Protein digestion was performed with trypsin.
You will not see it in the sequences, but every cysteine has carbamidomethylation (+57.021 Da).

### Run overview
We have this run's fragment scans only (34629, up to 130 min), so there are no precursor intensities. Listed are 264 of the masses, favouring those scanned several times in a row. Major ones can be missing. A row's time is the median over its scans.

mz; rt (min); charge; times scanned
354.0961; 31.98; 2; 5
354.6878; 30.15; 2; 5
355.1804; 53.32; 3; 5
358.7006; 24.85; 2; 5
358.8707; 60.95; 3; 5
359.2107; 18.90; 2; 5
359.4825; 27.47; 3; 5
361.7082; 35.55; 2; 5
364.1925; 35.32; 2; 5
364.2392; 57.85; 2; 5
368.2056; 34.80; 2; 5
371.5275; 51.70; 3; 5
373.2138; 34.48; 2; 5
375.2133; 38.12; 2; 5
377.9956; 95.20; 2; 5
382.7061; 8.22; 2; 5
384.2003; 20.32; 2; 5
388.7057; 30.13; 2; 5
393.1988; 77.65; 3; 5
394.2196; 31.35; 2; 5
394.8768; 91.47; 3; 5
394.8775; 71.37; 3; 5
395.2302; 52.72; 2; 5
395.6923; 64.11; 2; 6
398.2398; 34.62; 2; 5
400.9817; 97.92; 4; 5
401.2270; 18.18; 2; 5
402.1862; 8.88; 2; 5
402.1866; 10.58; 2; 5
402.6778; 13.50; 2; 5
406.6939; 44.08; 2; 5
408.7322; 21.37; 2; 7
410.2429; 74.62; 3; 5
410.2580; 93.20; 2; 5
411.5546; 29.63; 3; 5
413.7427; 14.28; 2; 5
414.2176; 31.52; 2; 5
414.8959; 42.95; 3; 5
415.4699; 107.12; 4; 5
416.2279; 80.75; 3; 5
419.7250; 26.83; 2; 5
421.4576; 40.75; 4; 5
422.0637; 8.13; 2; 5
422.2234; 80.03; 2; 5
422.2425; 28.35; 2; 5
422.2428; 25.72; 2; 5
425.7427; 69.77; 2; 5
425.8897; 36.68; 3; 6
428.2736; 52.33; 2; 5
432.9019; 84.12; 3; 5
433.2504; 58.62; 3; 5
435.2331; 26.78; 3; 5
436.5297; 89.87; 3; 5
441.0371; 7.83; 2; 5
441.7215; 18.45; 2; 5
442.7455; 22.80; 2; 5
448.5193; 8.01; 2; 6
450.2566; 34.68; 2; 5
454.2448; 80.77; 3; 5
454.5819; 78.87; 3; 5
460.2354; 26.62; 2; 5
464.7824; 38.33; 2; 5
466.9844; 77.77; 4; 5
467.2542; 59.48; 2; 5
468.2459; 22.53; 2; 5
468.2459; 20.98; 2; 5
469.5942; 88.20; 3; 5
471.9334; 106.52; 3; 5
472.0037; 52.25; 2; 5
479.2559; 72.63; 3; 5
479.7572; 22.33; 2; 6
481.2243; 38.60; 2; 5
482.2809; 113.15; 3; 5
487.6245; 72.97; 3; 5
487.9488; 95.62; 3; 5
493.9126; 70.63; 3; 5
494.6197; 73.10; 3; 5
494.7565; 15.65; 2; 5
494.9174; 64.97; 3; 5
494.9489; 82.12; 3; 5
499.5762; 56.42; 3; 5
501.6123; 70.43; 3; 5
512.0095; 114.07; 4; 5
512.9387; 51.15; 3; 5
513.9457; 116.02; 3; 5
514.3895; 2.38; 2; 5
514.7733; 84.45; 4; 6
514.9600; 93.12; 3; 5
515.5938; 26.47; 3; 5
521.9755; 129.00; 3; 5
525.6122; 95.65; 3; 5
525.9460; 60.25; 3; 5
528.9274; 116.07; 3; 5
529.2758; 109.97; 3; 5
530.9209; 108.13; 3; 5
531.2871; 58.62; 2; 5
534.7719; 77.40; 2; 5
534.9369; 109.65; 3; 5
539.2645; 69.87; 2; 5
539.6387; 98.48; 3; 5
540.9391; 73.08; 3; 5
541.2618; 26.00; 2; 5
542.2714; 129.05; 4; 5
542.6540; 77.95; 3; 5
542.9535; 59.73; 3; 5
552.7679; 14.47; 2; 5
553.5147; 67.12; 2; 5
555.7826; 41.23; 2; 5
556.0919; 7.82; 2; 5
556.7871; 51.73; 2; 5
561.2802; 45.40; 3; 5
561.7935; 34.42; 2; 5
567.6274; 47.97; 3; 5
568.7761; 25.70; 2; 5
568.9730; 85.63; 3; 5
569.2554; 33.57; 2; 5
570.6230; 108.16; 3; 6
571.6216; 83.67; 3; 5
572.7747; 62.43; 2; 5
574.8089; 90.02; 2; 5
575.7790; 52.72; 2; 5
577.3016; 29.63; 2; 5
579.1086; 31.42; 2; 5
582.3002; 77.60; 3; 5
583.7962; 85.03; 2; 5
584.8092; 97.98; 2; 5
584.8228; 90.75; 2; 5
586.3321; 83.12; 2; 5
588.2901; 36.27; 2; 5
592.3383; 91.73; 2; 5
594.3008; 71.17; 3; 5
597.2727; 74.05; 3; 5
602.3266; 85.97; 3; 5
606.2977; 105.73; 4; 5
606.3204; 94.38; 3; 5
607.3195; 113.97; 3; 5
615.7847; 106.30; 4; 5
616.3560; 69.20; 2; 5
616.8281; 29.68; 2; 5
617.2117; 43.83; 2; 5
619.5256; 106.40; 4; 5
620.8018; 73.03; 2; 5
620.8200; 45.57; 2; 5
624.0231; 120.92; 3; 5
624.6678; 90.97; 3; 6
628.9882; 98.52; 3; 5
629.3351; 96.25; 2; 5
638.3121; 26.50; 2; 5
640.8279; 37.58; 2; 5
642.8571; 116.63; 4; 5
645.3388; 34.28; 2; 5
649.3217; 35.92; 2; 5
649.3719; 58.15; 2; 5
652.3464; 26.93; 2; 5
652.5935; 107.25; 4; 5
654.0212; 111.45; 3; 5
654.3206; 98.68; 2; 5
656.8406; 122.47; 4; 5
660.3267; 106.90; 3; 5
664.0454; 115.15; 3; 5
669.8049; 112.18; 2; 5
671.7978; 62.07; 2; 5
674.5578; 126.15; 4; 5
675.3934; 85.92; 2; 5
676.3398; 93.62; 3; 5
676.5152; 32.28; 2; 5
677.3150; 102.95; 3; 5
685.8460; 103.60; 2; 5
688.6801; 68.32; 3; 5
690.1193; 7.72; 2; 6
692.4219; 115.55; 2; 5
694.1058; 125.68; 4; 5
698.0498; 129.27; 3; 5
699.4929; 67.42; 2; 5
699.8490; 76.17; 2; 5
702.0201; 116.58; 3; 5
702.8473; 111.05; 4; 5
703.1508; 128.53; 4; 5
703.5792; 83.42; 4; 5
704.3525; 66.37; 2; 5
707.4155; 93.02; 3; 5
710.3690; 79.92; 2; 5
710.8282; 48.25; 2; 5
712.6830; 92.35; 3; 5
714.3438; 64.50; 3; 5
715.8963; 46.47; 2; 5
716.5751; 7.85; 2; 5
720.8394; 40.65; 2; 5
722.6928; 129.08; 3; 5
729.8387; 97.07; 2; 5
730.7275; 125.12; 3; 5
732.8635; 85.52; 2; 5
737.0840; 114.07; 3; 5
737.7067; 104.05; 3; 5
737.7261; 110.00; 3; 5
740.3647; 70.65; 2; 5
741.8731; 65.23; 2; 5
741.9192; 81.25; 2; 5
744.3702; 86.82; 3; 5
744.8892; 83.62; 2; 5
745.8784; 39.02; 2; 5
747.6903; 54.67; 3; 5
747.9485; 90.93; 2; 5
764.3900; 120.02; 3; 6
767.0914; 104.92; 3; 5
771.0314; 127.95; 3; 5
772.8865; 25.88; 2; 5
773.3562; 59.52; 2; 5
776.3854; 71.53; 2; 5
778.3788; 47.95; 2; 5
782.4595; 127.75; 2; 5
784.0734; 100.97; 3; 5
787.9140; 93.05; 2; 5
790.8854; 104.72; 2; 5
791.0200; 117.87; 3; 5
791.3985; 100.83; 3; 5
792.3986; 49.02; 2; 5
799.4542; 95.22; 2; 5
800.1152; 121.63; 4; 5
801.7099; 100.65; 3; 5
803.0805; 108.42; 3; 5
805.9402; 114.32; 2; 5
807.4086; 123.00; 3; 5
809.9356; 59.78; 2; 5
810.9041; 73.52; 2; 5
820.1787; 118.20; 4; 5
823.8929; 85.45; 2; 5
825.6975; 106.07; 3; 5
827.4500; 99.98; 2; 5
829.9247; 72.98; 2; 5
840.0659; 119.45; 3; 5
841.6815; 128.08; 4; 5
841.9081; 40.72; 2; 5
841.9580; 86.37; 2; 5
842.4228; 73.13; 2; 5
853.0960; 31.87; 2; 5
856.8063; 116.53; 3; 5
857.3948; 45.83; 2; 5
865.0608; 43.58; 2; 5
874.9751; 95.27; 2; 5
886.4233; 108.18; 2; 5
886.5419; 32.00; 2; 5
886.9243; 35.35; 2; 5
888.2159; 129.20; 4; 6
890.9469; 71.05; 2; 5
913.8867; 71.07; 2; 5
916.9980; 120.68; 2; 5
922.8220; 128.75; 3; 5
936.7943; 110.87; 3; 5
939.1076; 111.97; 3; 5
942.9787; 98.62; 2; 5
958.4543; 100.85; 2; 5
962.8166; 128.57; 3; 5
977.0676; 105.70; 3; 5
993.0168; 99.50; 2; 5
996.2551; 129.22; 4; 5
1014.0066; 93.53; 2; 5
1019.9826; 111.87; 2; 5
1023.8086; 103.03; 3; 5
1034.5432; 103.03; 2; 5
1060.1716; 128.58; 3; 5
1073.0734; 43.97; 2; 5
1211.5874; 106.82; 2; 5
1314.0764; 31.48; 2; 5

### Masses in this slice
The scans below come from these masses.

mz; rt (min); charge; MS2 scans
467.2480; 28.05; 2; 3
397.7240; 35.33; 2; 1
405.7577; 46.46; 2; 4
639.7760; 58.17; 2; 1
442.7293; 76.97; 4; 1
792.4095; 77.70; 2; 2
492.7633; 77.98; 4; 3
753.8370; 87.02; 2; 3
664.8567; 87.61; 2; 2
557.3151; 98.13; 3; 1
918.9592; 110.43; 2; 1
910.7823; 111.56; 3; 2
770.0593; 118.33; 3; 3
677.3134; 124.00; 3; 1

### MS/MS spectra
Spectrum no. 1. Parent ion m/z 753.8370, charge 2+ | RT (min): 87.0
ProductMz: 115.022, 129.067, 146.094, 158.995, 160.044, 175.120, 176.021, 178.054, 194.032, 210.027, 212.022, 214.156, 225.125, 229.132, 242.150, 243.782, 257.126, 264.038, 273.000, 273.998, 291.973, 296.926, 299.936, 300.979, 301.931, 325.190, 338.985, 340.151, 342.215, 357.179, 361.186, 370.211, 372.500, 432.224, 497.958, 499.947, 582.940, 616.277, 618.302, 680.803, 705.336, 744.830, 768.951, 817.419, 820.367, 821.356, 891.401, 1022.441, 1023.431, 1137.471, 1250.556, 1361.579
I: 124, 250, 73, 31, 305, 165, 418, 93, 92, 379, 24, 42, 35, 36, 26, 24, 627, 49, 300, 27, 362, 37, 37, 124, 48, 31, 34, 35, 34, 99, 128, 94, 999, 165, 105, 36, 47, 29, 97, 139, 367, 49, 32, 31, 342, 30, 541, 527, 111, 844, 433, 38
Putative IDs: unidentified

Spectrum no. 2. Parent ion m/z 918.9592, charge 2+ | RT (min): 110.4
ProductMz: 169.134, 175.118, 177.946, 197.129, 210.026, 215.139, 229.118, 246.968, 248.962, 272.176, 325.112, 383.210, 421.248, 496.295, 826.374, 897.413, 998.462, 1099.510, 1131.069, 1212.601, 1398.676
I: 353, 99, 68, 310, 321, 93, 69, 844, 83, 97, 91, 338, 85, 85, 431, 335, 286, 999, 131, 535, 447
Putative IDs:
* ELPVWITTAGNTDTYR - probable, 90%
Assignments:
mz,ion
175.118,y1 +R
826.374,y7
897.413,y8 +A
998.462,y9 +T
1099.510,y10 +T
1212.601,y11 +I
421.248,b4-H2O
215.139,a2
169.134,internal PV-CO
197.129,internal PV
383.210,internal PVW
496.295,internal LPVW

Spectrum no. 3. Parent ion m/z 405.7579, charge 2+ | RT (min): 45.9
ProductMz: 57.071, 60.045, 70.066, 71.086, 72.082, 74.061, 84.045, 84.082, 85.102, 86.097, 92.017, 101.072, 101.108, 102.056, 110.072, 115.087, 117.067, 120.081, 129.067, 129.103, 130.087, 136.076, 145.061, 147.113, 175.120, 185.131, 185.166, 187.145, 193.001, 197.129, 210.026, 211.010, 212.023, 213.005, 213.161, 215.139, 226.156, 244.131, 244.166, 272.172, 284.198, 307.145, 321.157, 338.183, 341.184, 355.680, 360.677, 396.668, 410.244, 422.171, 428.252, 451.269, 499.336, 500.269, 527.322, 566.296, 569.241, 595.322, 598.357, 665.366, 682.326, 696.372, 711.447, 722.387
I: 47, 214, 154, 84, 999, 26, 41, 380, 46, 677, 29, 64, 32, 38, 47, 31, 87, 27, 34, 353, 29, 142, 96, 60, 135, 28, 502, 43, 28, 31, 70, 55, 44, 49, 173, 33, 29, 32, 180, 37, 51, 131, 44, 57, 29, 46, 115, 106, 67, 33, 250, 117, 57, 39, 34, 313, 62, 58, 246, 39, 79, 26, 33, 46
Putative IDs:
* VIAVPSPK - confident, 99%
Assignments:
mz,ion
147.113,y1 +K
244.166,y2 +P
428.252,y4 +PS
527.322,y5 +V
598.357,y6 +A
711.447,y7 +I
213.161,b2 +VI
284.198,b3 +A
129.103,y1-H2O
130.087,y1-NH3
226.156,y2-H2O
410.244,y4-H2O
185.166,a2
185.131,internal IA
197.129,internal VP
60.045,imm S
70.066,imm P
72.082,imm V
84.082,imm K-NH3
86.097,imm L/I
101.108,imm K
Another precursor seems to contribute: SGVDIYR, 2+, precursor 405.21. Ions: b2 145.061, y1 175.120, b3 244.131, y2 338.183, y3 451.269, y4 566.296, y5 665.366, y6 722.387

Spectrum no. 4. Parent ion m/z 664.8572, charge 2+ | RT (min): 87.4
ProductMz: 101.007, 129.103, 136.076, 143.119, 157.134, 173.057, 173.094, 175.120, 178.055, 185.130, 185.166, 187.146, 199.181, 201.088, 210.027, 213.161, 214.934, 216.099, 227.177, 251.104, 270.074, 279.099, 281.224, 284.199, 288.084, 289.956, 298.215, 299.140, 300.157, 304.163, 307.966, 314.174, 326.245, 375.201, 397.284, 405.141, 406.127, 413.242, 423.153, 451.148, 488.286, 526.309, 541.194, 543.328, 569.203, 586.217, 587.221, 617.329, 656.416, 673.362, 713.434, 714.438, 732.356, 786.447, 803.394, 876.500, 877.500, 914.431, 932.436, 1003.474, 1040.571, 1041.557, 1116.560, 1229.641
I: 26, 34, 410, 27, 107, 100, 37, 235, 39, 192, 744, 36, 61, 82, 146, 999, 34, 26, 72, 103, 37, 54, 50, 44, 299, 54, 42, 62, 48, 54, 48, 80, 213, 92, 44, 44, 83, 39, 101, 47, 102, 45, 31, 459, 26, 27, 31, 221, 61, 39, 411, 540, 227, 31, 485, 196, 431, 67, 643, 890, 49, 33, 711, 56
Putative IDs:
* VLLAEADELAER - confident, 99%
Assignments:
mz,ion
175.120,y1 +R
304.163,y2 +E
375.201,y3 +A
488.286,y4 +L
617.329,y5 +E
732.356,y6 +D
803.394,y7 +A
932.436,y8 +E
1003.474,y9 +A
1116.560,y10 +L
1229.641,y11 +L
213.161,b2 +VL
326.245,b3 +L
397.284,b4 +A
914.431,y8-H2O
185.166,a2
157.134,internal LA-CO
173.094,internal AE-CO
185.130,internal LA
199.181,internal LL-CO
201.088,internal AE
227.177,internal LL
298.215,internal LLA
314.174,internal LAE
Another precursor seems to contribute: GDDYYGLPTAVR, 2+, precursor 663.82. Ions: b2 173.057, b3 288.084, b4 451.148, y5 543.328, y6 656.416, y7 713.434, y8 876.500

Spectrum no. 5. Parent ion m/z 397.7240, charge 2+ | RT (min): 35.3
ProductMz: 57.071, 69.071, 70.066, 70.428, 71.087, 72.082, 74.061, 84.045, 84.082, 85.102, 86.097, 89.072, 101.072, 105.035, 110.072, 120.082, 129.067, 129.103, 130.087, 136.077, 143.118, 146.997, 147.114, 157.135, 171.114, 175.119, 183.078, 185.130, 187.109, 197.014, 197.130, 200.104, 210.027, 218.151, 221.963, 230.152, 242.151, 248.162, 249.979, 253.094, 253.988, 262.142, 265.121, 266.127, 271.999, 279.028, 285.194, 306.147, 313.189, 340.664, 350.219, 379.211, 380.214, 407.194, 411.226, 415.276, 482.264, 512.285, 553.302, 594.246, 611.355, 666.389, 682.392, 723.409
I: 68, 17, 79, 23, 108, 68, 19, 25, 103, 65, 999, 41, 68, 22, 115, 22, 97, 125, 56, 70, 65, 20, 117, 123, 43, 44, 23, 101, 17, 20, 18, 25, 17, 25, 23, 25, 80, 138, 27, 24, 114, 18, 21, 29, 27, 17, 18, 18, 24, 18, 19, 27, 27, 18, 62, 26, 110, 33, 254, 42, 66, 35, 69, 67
Putative IDs:
* AGLAAYTK - confident, 99%
Assignments:
mz,ion
147.114,y1 +K
248.162,y2 +T
411.226,y3 +Y
482.264,y4 +A
553.302,y5 +A
666.389,y6 +L
723.409,y7 +G
129.067,b2 +AG
242.151,b3 +L
313.189,b4 +A
129.103,y1-H2O
130.087,y1-NH3
230.152,y2-H2O
101.072,a2
285.194,a4
143.118,internal GL-CO
157.135,internal LA-CO
171.114,internal GL
185.130,internal LA
265.121,internal YT
306.147,internal AAY
407.194,internal AAYT
74.061,imm T
84.082,imm K-NH3
86.097,imm L/I
136.077,imm Y

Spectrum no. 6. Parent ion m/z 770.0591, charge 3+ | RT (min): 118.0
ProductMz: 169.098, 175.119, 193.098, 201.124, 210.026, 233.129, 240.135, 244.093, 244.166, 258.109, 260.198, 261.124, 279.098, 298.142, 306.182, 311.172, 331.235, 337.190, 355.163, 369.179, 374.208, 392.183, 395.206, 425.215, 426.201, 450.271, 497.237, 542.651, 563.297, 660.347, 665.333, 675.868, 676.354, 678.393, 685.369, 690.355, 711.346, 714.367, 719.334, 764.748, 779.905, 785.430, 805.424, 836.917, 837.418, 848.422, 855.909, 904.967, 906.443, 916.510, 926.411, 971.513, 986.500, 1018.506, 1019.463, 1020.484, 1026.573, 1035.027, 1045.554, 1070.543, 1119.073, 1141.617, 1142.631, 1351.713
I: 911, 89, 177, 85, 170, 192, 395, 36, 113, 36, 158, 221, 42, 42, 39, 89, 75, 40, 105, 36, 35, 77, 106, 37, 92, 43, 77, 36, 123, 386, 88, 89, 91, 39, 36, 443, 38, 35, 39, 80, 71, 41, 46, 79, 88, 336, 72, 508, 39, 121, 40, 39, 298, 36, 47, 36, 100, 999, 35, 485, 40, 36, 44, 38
Putative IDs:
* APAPYLSEELRQELCGYALK - confident, 99%
Assignments:
mz,ion
260.198,y2 +LK
331.235,y3 +A
711.346,y6 +CGY
675.868,y11++
848.422,y14++ +SEE
904.967,y15++ +L
986.500,y16++ +Y
1035.027,y17++ +P
690.355,y17+++
1070.543,y18++ +A
1119.073,y19++ +P
169.098,b2 +AP
240.135,b3 +A
337.190,b4 +P
201.124,internal LS
233.129,internal PY-CO
258.109,internal QE
261.124,internal PY
374.208,internal PYL

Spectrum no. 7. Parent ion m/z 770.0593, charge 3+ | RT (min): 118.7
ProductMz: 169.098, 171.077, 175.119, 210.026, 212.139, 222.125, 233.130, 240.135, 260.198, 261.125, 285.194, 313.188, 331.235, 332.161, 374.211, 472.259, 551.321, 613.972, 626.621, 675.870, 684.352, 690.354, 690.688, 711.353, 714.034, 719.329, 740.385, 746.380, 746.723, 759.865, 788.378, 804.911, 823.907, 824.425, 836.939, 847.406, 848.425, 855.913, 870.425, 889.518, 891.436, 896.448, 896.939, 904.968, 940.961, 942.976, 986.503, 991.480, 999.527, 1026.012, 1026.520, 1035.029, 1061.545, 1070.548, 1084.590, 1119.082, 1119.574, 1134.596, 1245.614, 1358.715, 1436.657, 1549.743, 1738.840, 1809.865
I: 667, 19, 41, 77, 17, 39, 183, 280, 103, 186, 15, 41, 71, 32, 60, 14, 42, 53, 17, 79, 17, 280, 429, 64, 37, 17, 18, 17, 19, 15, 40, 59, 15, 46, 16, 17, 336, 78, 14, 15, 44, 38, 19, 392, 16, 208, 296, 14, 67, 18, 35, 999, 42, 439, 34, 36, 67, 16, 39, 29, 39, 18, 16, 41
The same precursor as scan 6. The peaks in common include that scan's y11++, y14++, y15++, y16++, y17++, y17+++, y18++ and y19++.
Putative IDs:
* APAPYLSEELRQELCGYALK - confident, 99%
Assignments:
mz,ion
260.198,y2 +LK
331.235,y3 +A
551.321,y5 +GY
711.353,y6 +C
675.870,y11++
740.385,y12++ +E
804.911,y13++ +E
848.425,y14++ +S
904.968,y15++ +L
986.503,y16++ +Y
1035.029,y17++ +P
690.354,y17+++
1070.548,y18++ +A
714.034,y18+++
1119.082,y19++ +P
746.380,y19+++
169.098,b2 +AP
240.135,b3 +A
896.448,y15-NH3++
1026.012,y17-H2O++
1026.520,y17-NH3++
1061.545,y18-H2O++
222.125,b3-H2O
870.425,b15-H2O++
212.139,a3
233.130,internal PY-CO
261.125,internal PY
332.161,internal APY
374.211,internal PYL
719.329,internal PYLSEE
690.688,y17+++ isotope
1119.574,y19++ isotope

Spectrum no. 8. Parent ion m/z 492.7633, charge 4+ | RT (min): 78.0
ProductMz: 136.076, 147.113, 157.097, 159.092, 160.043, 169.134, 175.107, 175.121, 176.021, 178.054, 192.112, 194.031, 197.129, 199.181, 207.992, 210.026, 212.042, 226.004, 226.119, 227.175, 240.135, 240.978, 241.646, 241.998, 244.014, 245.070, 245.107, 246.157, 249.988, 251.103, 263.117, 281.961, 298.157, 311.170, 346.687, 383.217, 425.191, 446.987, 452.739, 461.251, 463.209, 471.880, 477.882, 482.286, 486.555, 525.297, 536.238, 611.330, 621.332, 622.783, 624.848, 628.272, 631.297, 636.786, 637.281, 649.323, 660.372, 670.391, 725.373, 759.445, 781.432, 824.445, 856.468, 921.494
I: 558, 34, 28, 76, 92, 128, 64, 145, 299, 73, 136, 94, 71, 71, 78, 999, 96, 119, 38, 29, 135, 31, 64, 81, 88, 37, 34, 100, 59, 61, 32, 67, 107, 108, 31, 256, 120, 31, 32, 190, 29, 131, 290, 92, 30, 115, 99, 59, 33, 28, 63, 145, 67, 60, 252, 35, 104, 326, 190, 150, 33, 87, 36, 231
Putative IDs:
* YDKEIAAQKPVNEVHAR - confident, 99%
Assignments:
mz,ion
175.121,y1 +R
246.157,y2 +A
383.217,y3 +H
192.112,y3++
482.286,y4 +V
241.646,y4++
611.330,y5 +E
725.373,y6 +N
824.445,y7 +V
921.494,y8 +P
461.251,y8++
525.297,y9++ +K
624.848,y11++ +AQ
660.372,y12++ +A
781.432,y14++ +EI
536.238,b4
649.323,b5 +I
452.739,y8-NH3++
251.103,a2
621.332,a5
136.076,imm Y

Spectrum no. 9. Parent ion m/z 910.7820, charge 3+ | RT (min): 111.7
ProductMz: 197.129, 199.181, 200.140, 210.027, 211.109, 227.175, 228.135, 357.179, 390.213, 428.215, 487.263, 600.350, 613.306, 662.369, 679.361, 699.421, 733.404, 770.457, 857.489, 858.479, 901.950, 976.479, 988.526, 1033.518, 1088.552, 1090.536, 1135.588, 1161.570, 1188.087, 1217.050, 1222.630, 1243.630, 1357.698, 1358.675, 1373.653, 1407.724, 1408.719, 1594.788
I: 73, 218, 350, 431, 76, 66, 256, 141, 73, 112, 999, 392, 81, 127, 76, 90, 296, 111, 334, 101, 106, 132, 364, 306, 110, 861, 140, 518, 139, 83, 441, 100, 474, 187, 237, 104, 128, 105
Putative IDs:
* NLEAQGVTWKDMPVAGGGGEAAMTALR - probable, 90%
Assignments:
mz,ion
662.369,y6
733.404,y7 +A
976.479,y10 +GGE
1033.518,y11 +G
1090.536,y12 +G
1161.570,y13 +A
1357.698,y15 +PV
679.361,y15++
228.135,b2 +NL
357.179,b3 +E
428.215,b4 +A
613.306,b6 +QG
1373.653,b12
1243.630,y14-NH3
211.109,b2-NH3
200.140,a2
197.129,internal PV
Another precursor seems to contribute: LIGEGQSFMSAVLPAGSR, 2+, precursor 910.48. Ions: b2 227.175, y4 390.213, y5 487.263, y6 600.350, y7 699.421, y8 770.457, y9 857.489, y10 988.526, y12 1222.630

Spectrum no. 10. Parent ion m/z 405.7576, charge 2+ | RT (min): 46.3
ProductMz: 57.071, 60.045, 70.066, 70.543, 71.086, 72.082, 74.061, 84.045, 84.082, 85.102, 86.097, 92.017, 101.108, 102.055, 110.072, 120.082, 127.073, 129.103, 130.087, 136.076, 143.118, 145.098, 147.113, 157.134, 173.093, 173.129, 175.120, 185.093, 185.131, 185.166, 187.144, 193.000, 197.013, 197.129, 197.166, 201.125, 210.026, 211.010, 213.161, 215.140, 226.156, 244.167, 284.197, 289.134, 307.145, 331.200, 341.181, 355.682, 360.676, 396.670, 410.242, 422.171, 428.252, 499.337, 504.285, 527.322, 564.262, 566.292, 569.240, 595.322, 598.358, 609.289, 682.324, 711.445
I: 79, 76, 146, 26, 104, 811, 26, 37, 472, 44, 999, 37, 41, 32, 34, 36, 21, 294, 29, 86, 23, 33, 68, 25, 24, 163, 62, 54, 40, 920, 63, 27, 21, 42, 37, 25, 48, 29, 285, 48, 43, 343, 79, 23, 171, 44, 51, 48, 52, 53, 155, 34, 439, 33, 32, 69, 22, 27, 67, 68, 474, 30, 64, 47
The same precursor as scan 3 and at about the same time. The peaks in common include scan 3's b2, b3, y1, y2, y4, y5, y6 and y7.
Putative IDs:
* VIAVPSPK - confident, 99%
Assignments:
mz,ion
147.113,y1 +K
244.167,y2 +P
331.200,y3 +S
428.252,y4 +P
527.322,y5 +V
598.358,y6 +A
711.445,y7 +I
213.161,b2 +VI
284.197,b3 +A
129.103,y1-H2O
130.087,y1-NH3
226.156,y2-H2O
410.242,y4-H2O
185.166,a2
157.134,internal IA-CO
185.093,internal PS
185.131,internal IA
197.129,internal VP
60.045,imm S
70.066,imm P
72.082,imm V
84.082,imm K-NH3
86.097,imm L/I
101.108,imm K

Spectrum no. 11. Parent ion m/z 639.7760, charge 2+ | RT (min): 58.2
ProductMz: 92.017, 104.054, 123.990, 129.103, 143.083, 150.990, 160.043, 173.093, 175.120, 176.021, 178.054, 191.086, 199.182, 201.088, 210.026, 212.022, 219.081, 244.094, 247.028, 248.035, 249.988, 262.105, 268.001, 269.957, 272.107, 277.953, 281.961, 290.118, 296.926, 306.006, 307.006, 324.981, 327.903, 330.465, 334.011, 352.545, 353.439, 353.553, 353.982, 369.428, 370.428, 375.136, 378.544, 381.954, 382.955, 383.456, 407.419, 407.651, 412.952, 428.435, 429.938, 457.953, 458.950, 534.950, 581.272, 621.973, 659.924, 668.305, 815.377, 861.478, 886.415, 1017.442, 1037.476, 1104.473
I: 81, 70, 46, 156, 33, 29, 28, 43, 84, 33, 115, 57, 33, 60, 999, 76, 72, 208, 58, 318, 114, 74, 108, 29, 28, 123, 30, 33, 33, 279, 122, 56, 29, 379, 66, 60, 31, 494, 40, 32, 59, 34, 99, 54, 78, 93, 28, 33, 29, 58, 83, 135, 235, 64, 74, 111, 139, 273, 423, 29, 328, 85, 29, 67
Putative IDs:
* SSSMAFSTSSMR - confident, 99%
Assignments:
mz,ion
175.120,y1 +R
581.272,y5
668.305,y6 +S
815.377,y7 +F
886.415,y8 +A
1017.442,y9 +M
1104.473,y10 +S
262.105,b3 +SSS
244.094,b3-H2O
375.136,b4-H2O
272.107,internal SMA-H2O
290.118,internal SMA
104.054,imm M

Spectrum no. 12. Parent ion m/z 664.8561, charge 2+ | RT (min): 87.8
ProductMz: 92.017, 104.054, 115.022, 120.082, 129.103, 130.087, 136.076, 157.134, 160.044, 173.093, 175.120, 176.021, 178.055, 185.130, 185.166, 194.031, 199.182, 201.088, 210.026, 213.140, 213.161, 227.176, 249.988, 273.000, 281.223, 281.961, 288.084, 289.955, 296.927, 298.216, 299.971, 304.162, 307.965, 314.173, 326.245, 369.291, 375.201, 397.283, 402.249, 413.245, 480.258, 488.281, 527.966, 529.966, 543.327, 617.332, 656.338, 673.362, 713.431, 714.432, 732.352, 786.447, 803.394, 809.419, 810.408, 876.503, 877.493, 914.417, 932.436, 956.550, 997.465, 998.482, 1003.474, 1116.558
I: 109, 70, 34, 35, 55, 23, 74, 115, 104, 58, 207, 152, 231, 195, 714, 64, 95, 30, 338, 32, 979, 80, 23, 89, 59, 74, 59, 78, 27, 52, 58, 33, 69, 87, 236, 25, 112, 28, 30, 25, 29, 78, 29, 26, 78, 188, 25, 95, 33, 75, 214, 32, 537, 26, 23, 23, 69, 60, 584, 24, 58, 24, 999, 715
The same precursor as scan 4 and at about the same time. The peaks in common include scan 4's y3, y4, y5, y6, y7, y8, y9 and y10.
Putative IDs:
* VLLAEADELAER - confident, 99%
Assignments:
mz,ion
175.120,y1 +R
304.162,y2 +E
375.201,y3 +A
488.281,y4 +L
617.332,y5 +E
732.352,y6 +D
803.394,y7 +A
932.436,y8 +E
1003.474,y9 +A
1116.558,y10 +L
213.161,b2 +VL
326.245,b3 +L
397.283,b4 +A
185.166,a2
157.134,internal LA-CO
173.093,internal AE-CO
185.130,internal LA
199.182,internal LL-CO
201.088,internal AE
227.176,internal LL
298.216,internal LLA
314.173,internal LAE
Another precursor seems to contribute: GDDYYGLPTAVR, 2+, precursor 663.82. Ions: b3 288.084, y5 543.327, y7 713.431, y8 876.503

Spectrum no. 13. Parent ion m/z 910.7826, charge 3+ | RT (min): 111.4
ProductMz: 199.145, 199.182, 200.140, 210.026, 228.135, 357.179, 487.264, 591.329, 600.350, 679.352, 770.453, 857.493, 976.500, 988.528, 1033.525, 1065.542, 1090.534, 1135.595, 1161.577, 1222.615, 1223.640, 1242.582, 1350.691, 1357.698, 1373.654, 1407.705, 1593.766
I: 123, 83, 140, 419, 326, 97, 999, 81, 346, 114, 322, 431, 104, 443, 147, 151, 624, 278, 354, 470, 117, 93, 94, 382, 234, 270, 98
The same precursor as scan 9 and at about the same time. Shared peaks include that scan's b3, b12, y10, y11, y12, y13, y15 and y15++.
Putative IDs:
* NLEAQGVTWKDMPVAGGGGEAAMTALR - probable, 90%
Assignments:
mz,ion
591.329,y5
976.500,y10
1033.525,y11 +G
1090.534,y12 +G
1161.577,y13 +A
1357.698,y15 +PV
679.352,y15++
228.135,b2 +NL
357.179,b3 +E
1373.654,b12
200.140,a2
Another precursor seems to contribute: LIGEGQSFMSAVLPAGSR, 2+, precursor 910.48. Ions: y5 487.264, y6 600.350, y8 770.453, y9 857.493, y10 988.528, y11 1135.595, y13 1350.691, y14 1407.705

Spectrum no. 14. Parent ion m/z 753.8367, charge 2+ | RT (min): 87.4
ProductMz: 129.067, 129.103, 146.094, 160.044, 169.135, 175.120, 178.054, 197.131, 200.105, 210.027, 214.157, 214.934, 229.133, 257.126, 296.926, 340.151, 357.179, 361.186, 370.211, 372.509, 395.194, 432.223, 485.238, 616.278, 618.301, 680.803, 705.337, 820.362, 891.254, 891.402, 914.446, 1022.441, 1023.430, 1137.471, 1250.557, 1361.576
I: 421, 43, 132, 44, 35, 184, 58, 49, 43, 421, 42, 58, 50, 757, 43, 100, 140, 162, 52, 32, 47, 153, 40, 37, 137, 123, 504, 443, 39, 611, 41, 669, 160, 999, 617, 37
Putative IDs: unknown

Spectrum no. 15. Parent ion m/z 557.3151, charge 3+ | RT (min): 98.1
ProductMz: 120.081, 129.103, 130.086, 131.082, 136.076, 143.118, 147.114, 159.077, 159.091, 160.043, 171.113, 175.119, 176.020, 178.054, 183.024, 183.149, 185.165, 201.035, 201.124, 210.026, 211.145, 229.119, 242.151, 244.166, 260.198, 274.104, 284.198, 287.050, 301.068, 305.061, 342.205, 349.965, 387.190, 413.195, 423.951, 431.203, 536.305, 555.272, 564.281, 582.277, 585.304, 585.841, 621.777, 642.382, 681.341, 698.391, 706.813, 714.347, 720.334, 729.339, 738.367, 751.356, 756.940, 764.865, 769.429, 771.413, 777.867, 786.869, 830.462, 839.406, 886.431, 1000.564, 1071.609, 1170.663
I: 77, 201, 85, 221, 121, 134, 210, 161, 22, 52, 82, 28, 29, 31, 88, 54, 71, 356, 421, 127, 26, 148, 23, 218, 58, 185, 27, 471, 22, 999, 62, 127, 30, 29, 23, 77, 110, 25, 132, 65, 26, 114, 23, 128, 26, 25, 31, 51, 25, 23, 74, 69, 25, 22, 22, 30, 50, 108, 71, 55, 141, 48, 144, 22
Putative IDs:
* SADILVAAVGRPEMIK - confident, 99%
Assignments:
mz,ion
147.114,y1 +K
260.198,y2 +I
830.462,y7
1000.564,y9 +AV
1071.609,y10 +A
536.305,y10++
1170.663,y11 +V
585.841,y11++
642.382,y12++ +L
159.077,b2 +SA
274.104,b3 +D
387.190,b4 +I
129.103,y1-H2O
130.086,y1-NH3
131.082,a2
242.151,internal VAA
284.198,internal LVA
342.205,internal DIL

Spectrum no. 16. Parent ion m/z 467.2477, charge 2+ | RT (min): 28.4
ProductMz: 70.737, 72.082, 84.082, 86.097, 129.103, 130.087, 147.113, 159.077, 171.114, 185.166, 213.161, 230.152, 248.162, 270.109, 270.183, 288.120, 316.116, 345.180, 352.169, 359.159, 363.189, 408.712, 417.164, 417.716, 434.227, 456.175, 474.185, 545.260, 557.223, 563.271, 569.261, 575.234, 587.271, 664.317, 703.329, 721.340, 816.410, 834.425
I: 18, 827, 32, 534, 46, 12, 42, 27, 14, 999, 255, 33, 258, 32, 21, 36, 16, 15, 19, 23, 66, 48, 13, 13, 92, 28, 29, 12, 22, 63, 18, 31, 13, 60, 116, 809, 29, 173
Putative IDs:
* VLGTEADTK - confident, 99%
Assignments:
mz,ion
147.113,y1 +K
248.162,y2 +T
363.189,y3 +D
434.227,y4 +A
563.271,y5 +E
664.317,y6 +T
721.340,y7 +G
834.425,y8 +L
417.716,y8++
213.161,b2 +VL
270.183,b3 +G
129.103,y1-H2O
130.087,y1-NH3
230.152,y2-H2O
345.180,y3-H2O
545.260,y5-H2O
703.329,y7-H2O
352.169,y7-H2O++
816.410,y8-H2O
408.712,y8-H2O++
185.166,a2
159.077,internal GT
171.114,internal LG
270.109,internal GTE-H2O
288.120,internal GTE
316.116,internal EAD
359.159,internal GTEA
417.164,internal TEAD
72.082,imm V
84.082,imm K-NH3
86.097,imm L/I

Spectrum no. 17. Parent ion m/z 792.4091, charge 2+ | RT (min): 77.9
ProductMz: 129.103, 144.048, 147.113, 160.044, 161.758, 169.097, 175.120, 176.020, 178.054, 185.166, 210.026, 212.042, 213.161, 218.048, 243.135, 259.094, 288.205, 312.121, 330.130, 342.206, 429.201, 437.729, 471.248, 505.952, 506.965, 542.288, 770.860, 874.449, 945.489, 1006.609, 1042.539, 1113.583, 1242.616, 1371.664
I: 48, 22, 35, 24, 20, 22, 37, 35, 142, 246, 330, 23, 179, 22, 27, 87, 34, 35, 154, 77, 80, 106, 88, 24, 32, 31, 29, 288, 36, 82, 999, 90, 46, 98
Putative IDs:
* VIEEAPAPGMTAELR - confident, 99%
Assignments:
mz,ion
175.120,y1 +R
288.205,y2 +L
874.449,y8
437.729,y8++
945.489,y9 +A
1042.539,y10 +P
1113.583,y11 +A
1242.616,y12 +E
1371.664,y13 +E
213.161,b2 +VI
342.206,b3 +E
471.248,b4 +E
542.288,b5 +A
185.166,a2
169.097,internal AP
243.135,internal IE
259.094,internal EE
312.121,internal EEA-H2O
330.130,internal EEA

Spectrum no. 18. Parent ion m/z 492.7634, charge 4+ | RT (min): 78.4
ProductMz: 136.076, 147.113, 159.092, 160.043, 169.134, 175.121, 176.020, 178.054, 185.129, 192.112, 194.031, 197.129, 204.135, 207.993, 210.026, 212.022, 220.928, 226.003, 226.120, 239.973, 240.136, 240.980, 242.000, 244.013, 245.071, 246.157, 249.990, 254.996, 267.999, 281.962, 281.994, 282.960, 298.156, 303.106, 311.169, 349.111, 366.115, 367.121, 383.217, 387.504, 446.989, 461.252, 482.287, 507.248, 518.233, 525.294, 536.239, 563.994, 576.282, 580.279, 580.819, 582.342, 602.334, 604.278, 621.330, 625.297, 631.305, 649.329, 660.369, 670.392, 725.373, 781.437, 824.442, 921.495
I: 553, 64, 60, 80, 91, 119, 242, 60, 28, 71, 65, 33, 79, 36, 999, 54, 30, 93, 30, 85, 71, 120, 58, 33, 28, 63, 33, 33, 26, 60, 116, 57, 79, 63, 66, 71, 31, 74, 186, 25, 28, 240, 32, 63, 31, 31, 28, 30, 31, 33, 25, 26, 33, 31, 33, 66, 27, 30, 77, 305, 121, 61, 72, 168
The same precursor as scan 8 and at about the same time. The peaks in common include that scan's y4, y6, y7, y8, y8++, y9++, y12++ and y14++.
Putative IDs:
* YDKEIAAQKPVNEVHAR - confident, 99%
Assignments:
mz,ion
175.121,y1 +R
246.157,y2 +A
383.217,y3 +H
192.112,y3++
482.287,y4 +V
725.373,y6 +NE
824.442,y7 +V
921.495,y8 +P
461.252,y8++
525.294,y9++ +K
660.369,y12++ +AAQ
781.437,y14++ +EI
563.994,y15+++ +K
602.334,y16+++ +D
536.239,b4
649.329,b5 +I
580.819,y10-NH3++
518.233,b4-H2O
631.305,b5-H2O
621.330,a5
136.076,imm Y

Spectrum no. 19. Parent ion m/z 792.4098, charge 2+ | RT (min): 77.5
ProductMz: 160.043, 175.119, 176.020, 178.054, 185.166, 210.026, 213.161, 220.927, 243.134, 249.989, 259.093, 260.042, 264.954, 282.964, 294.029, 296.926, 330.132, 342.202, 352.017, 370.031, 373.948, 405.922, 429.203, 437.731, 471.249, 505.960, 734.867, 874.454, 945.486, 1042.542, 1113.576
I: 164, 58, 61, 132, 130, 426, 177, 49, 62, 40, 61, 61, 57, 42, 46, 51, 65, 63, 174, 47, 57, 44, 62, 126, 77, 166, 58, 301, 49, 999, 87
The same precursor as scan 17 and at about the same time. Recurring here: scan 17's b3, b4, y1, y8, y8++, y9, y10 and y11.
Putative IDs:
* VIEEAPAPGMTAELR - confident, 99%
Assignments:
mz,ion
175.119,y1 +R
874.454,y8
437.731,y8++
945.486,y9 +A
1042.542,y10 +P
1113.576,y11 +A
213.161,b2 +VI
342.202,b3 +E
471.249,b4 +E
185.166,a2
243.134,internal IE
259.093,internal EE
330.132,internal EEA

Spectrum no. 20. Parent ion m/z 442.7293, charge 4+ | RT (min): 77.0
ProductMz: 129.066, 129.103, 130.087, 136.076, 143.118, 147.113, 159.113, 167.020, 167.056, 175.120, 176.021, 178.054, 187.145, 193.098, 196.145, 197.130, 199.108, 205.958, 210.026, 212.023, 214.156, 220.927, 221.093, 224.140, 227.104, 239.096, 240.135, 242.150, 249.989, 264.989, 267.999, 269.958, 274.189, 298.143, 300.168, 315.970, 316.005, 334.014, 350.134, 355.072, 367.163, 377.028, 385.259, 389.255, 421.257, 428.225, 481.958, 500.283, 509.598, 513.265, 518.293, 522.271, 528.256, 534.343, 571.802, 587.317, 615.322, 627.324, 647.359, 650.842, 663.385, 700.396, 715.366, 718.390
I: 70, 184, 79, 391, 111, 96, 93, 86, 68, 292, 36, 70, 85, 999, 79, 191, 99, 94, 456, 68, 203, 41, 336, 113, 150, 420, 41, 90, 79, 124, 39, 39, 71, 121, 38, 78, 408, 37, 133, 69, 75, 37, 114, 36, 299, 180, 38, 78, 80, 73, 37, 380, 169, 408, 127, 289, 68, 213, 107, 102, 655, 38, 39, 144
Putative IDs:
* QIPEASVSTHAGKWEK - confident, 99%
Assignments:
mz,ion
147.113,y1 +K
647.359,y5
718.390,y6 +A
240.135,y6+++
428.225,y7++ +H
522.271,y9++ +ST
571.802,y10++ +V
615.322,y11++ +S
650.842,y12++ +A
715.366,y13++ +E
509.598,y14+++ +P
242.150,b2 +QI
129.103,y1-H2O
130.087,y1-NH3
513.265,y9-H2O++
224.140,b2-H2O
214.156,a2
Another precursor seems to contribute: GYEIFVR, 2+, precursor 442.24. Ions: y1 175.120, b2 221.093, y2 274.189, b3 350.134, y3 421.257, y4 534.343, y5 663.385

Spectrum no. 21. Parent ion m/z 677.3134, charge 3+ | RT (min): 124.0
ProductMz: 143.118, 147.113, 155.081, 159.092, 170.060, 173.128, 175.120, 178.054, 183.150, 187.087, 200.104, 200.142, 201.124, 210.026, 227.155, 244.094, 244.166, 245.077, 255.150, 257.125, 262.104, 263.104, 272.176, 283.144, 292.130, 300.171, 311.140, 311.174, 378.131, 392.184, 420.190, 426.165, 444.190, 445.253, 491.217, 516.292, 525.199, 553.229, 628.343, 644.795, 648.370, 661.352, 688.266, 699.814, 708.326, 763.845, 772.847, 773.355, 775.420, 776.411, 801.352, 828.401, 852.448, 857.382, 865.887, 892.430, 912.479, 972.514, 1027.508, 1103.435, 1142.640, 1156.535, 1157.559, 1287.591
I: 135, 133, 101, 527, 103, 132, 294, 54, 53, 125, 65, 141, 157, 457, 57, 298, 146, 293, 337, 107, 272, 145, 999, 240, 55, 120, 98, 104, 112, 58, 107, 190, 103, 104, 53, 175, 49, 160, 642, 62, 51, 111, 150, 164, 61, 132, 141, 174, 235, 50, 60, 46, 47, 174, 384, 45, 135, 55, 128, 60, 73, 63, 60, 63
Putative IDs:
* WIWEQMEDHFPQLDR - confident, 99%
Assignments:
mz,ion
175.120,y1 +R
628.343,y5
775.420,y6 +F
912.479,y7 +H
1027.508,y8 +D
1156.535,y9 +E
1287.591,y10 +M
708.326,y11++ +Q
772.847,y12++ +E
865.887,y13++ +W
300.171,b2 +WI
699.814,y11-NH3++
763.845,y12-H2O++
857.382,b6-NH3
272.176,a2
245.077,internal ED
444.190,internal WEQ
159.092,imm W
773.355,y12++ isotope
Another precursor seems to contribute: YFDFDIYGAQD, 2+, precursor 677.29. Ions: y2 262.104, b2 311.140, b3 426.165, y5 553.229, b5 688.266, b6 801.352

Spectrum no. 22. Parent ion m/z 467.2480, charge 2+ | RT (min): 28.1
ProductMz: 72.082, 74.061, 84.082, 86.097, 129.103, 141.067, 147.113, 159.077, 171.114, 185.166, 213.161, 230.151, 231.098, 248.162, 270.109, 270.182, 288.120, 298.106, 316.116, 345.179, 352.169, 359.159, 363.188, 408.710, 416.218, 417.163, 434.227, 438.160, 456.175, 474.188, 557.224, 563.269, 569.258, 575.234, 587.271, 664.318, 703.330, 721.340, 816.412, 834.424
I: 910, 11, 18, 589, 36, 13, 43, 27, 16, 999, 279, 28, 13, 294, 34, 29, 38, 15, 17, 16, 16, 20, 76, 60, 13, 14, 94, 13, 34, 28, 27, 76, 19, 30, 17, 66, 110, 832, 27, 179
The same precursor as scan 16 and at about the same time. Recurring here: that scan's y1, y2, y3, y4, y5, y6, y7 and y8.
Putative IDs:
* VLGTEADTK - confident, 99%
Assignments:
mz,ion
147.113,y1 +K
248.162,y2 +T
363.188,y3 +D
434.227,y4 +A
563.269,y5 +E
664.318,y6 +T
721.340,y7 +G
834.424,y8 +L
213.161,b2 +VL
270.182,b3 +G
129.103,y1-H2O
230.151,y2-H2O
345.179,y3-H2O
416.218,y4-H2O
703.330,y7-H2O
352.169,y7-H2O++
816.412,y8-H2O
408.710,y8-H2O++
185.166,a2
141.067,internal GT-H2O
159.077,internal GT
171.114,internal LG
231.098,internal TE
270.109,internal GTE-H2O
288.120,internal GTE
298.106,internal EAD-H2O
316.116,internal EAD
359.159,internal GTEA
417.163,internal TEAD
72.082,imm V
74.061,imm T
84.082,imm K-NH3
86.097,imm L/I

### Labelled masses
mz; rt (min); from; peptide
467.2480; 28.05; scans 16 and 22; VLGTEADTK
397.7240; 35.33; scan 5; AGLAAYTK
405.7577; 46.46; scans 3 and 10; VIAVPSPK
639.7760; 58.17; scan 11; SSSMAFSTSSMR
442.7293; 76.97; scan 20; QIPEASVSTHAGKWEK
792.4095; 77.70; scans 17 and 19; VIEEAPAPGMTAELR
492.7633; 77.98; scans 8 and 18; YDKEIAAQKPVNEVHAR
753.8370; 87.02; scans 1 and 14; unknown
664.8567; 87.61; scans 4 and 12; VLLAEADELAER
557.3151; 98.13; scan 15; SADILVAAVGRPEMIK
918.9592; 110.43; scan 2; ELPVWITTAGNTDTYR
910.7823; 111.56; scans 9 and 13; NLEAQGVTWKDMPVAGGGGEAAMTALR
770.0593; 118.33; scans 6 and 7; APAPYLSEELRQELCGYALK
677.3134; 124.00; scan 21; WIWEQMEDHFPQLDR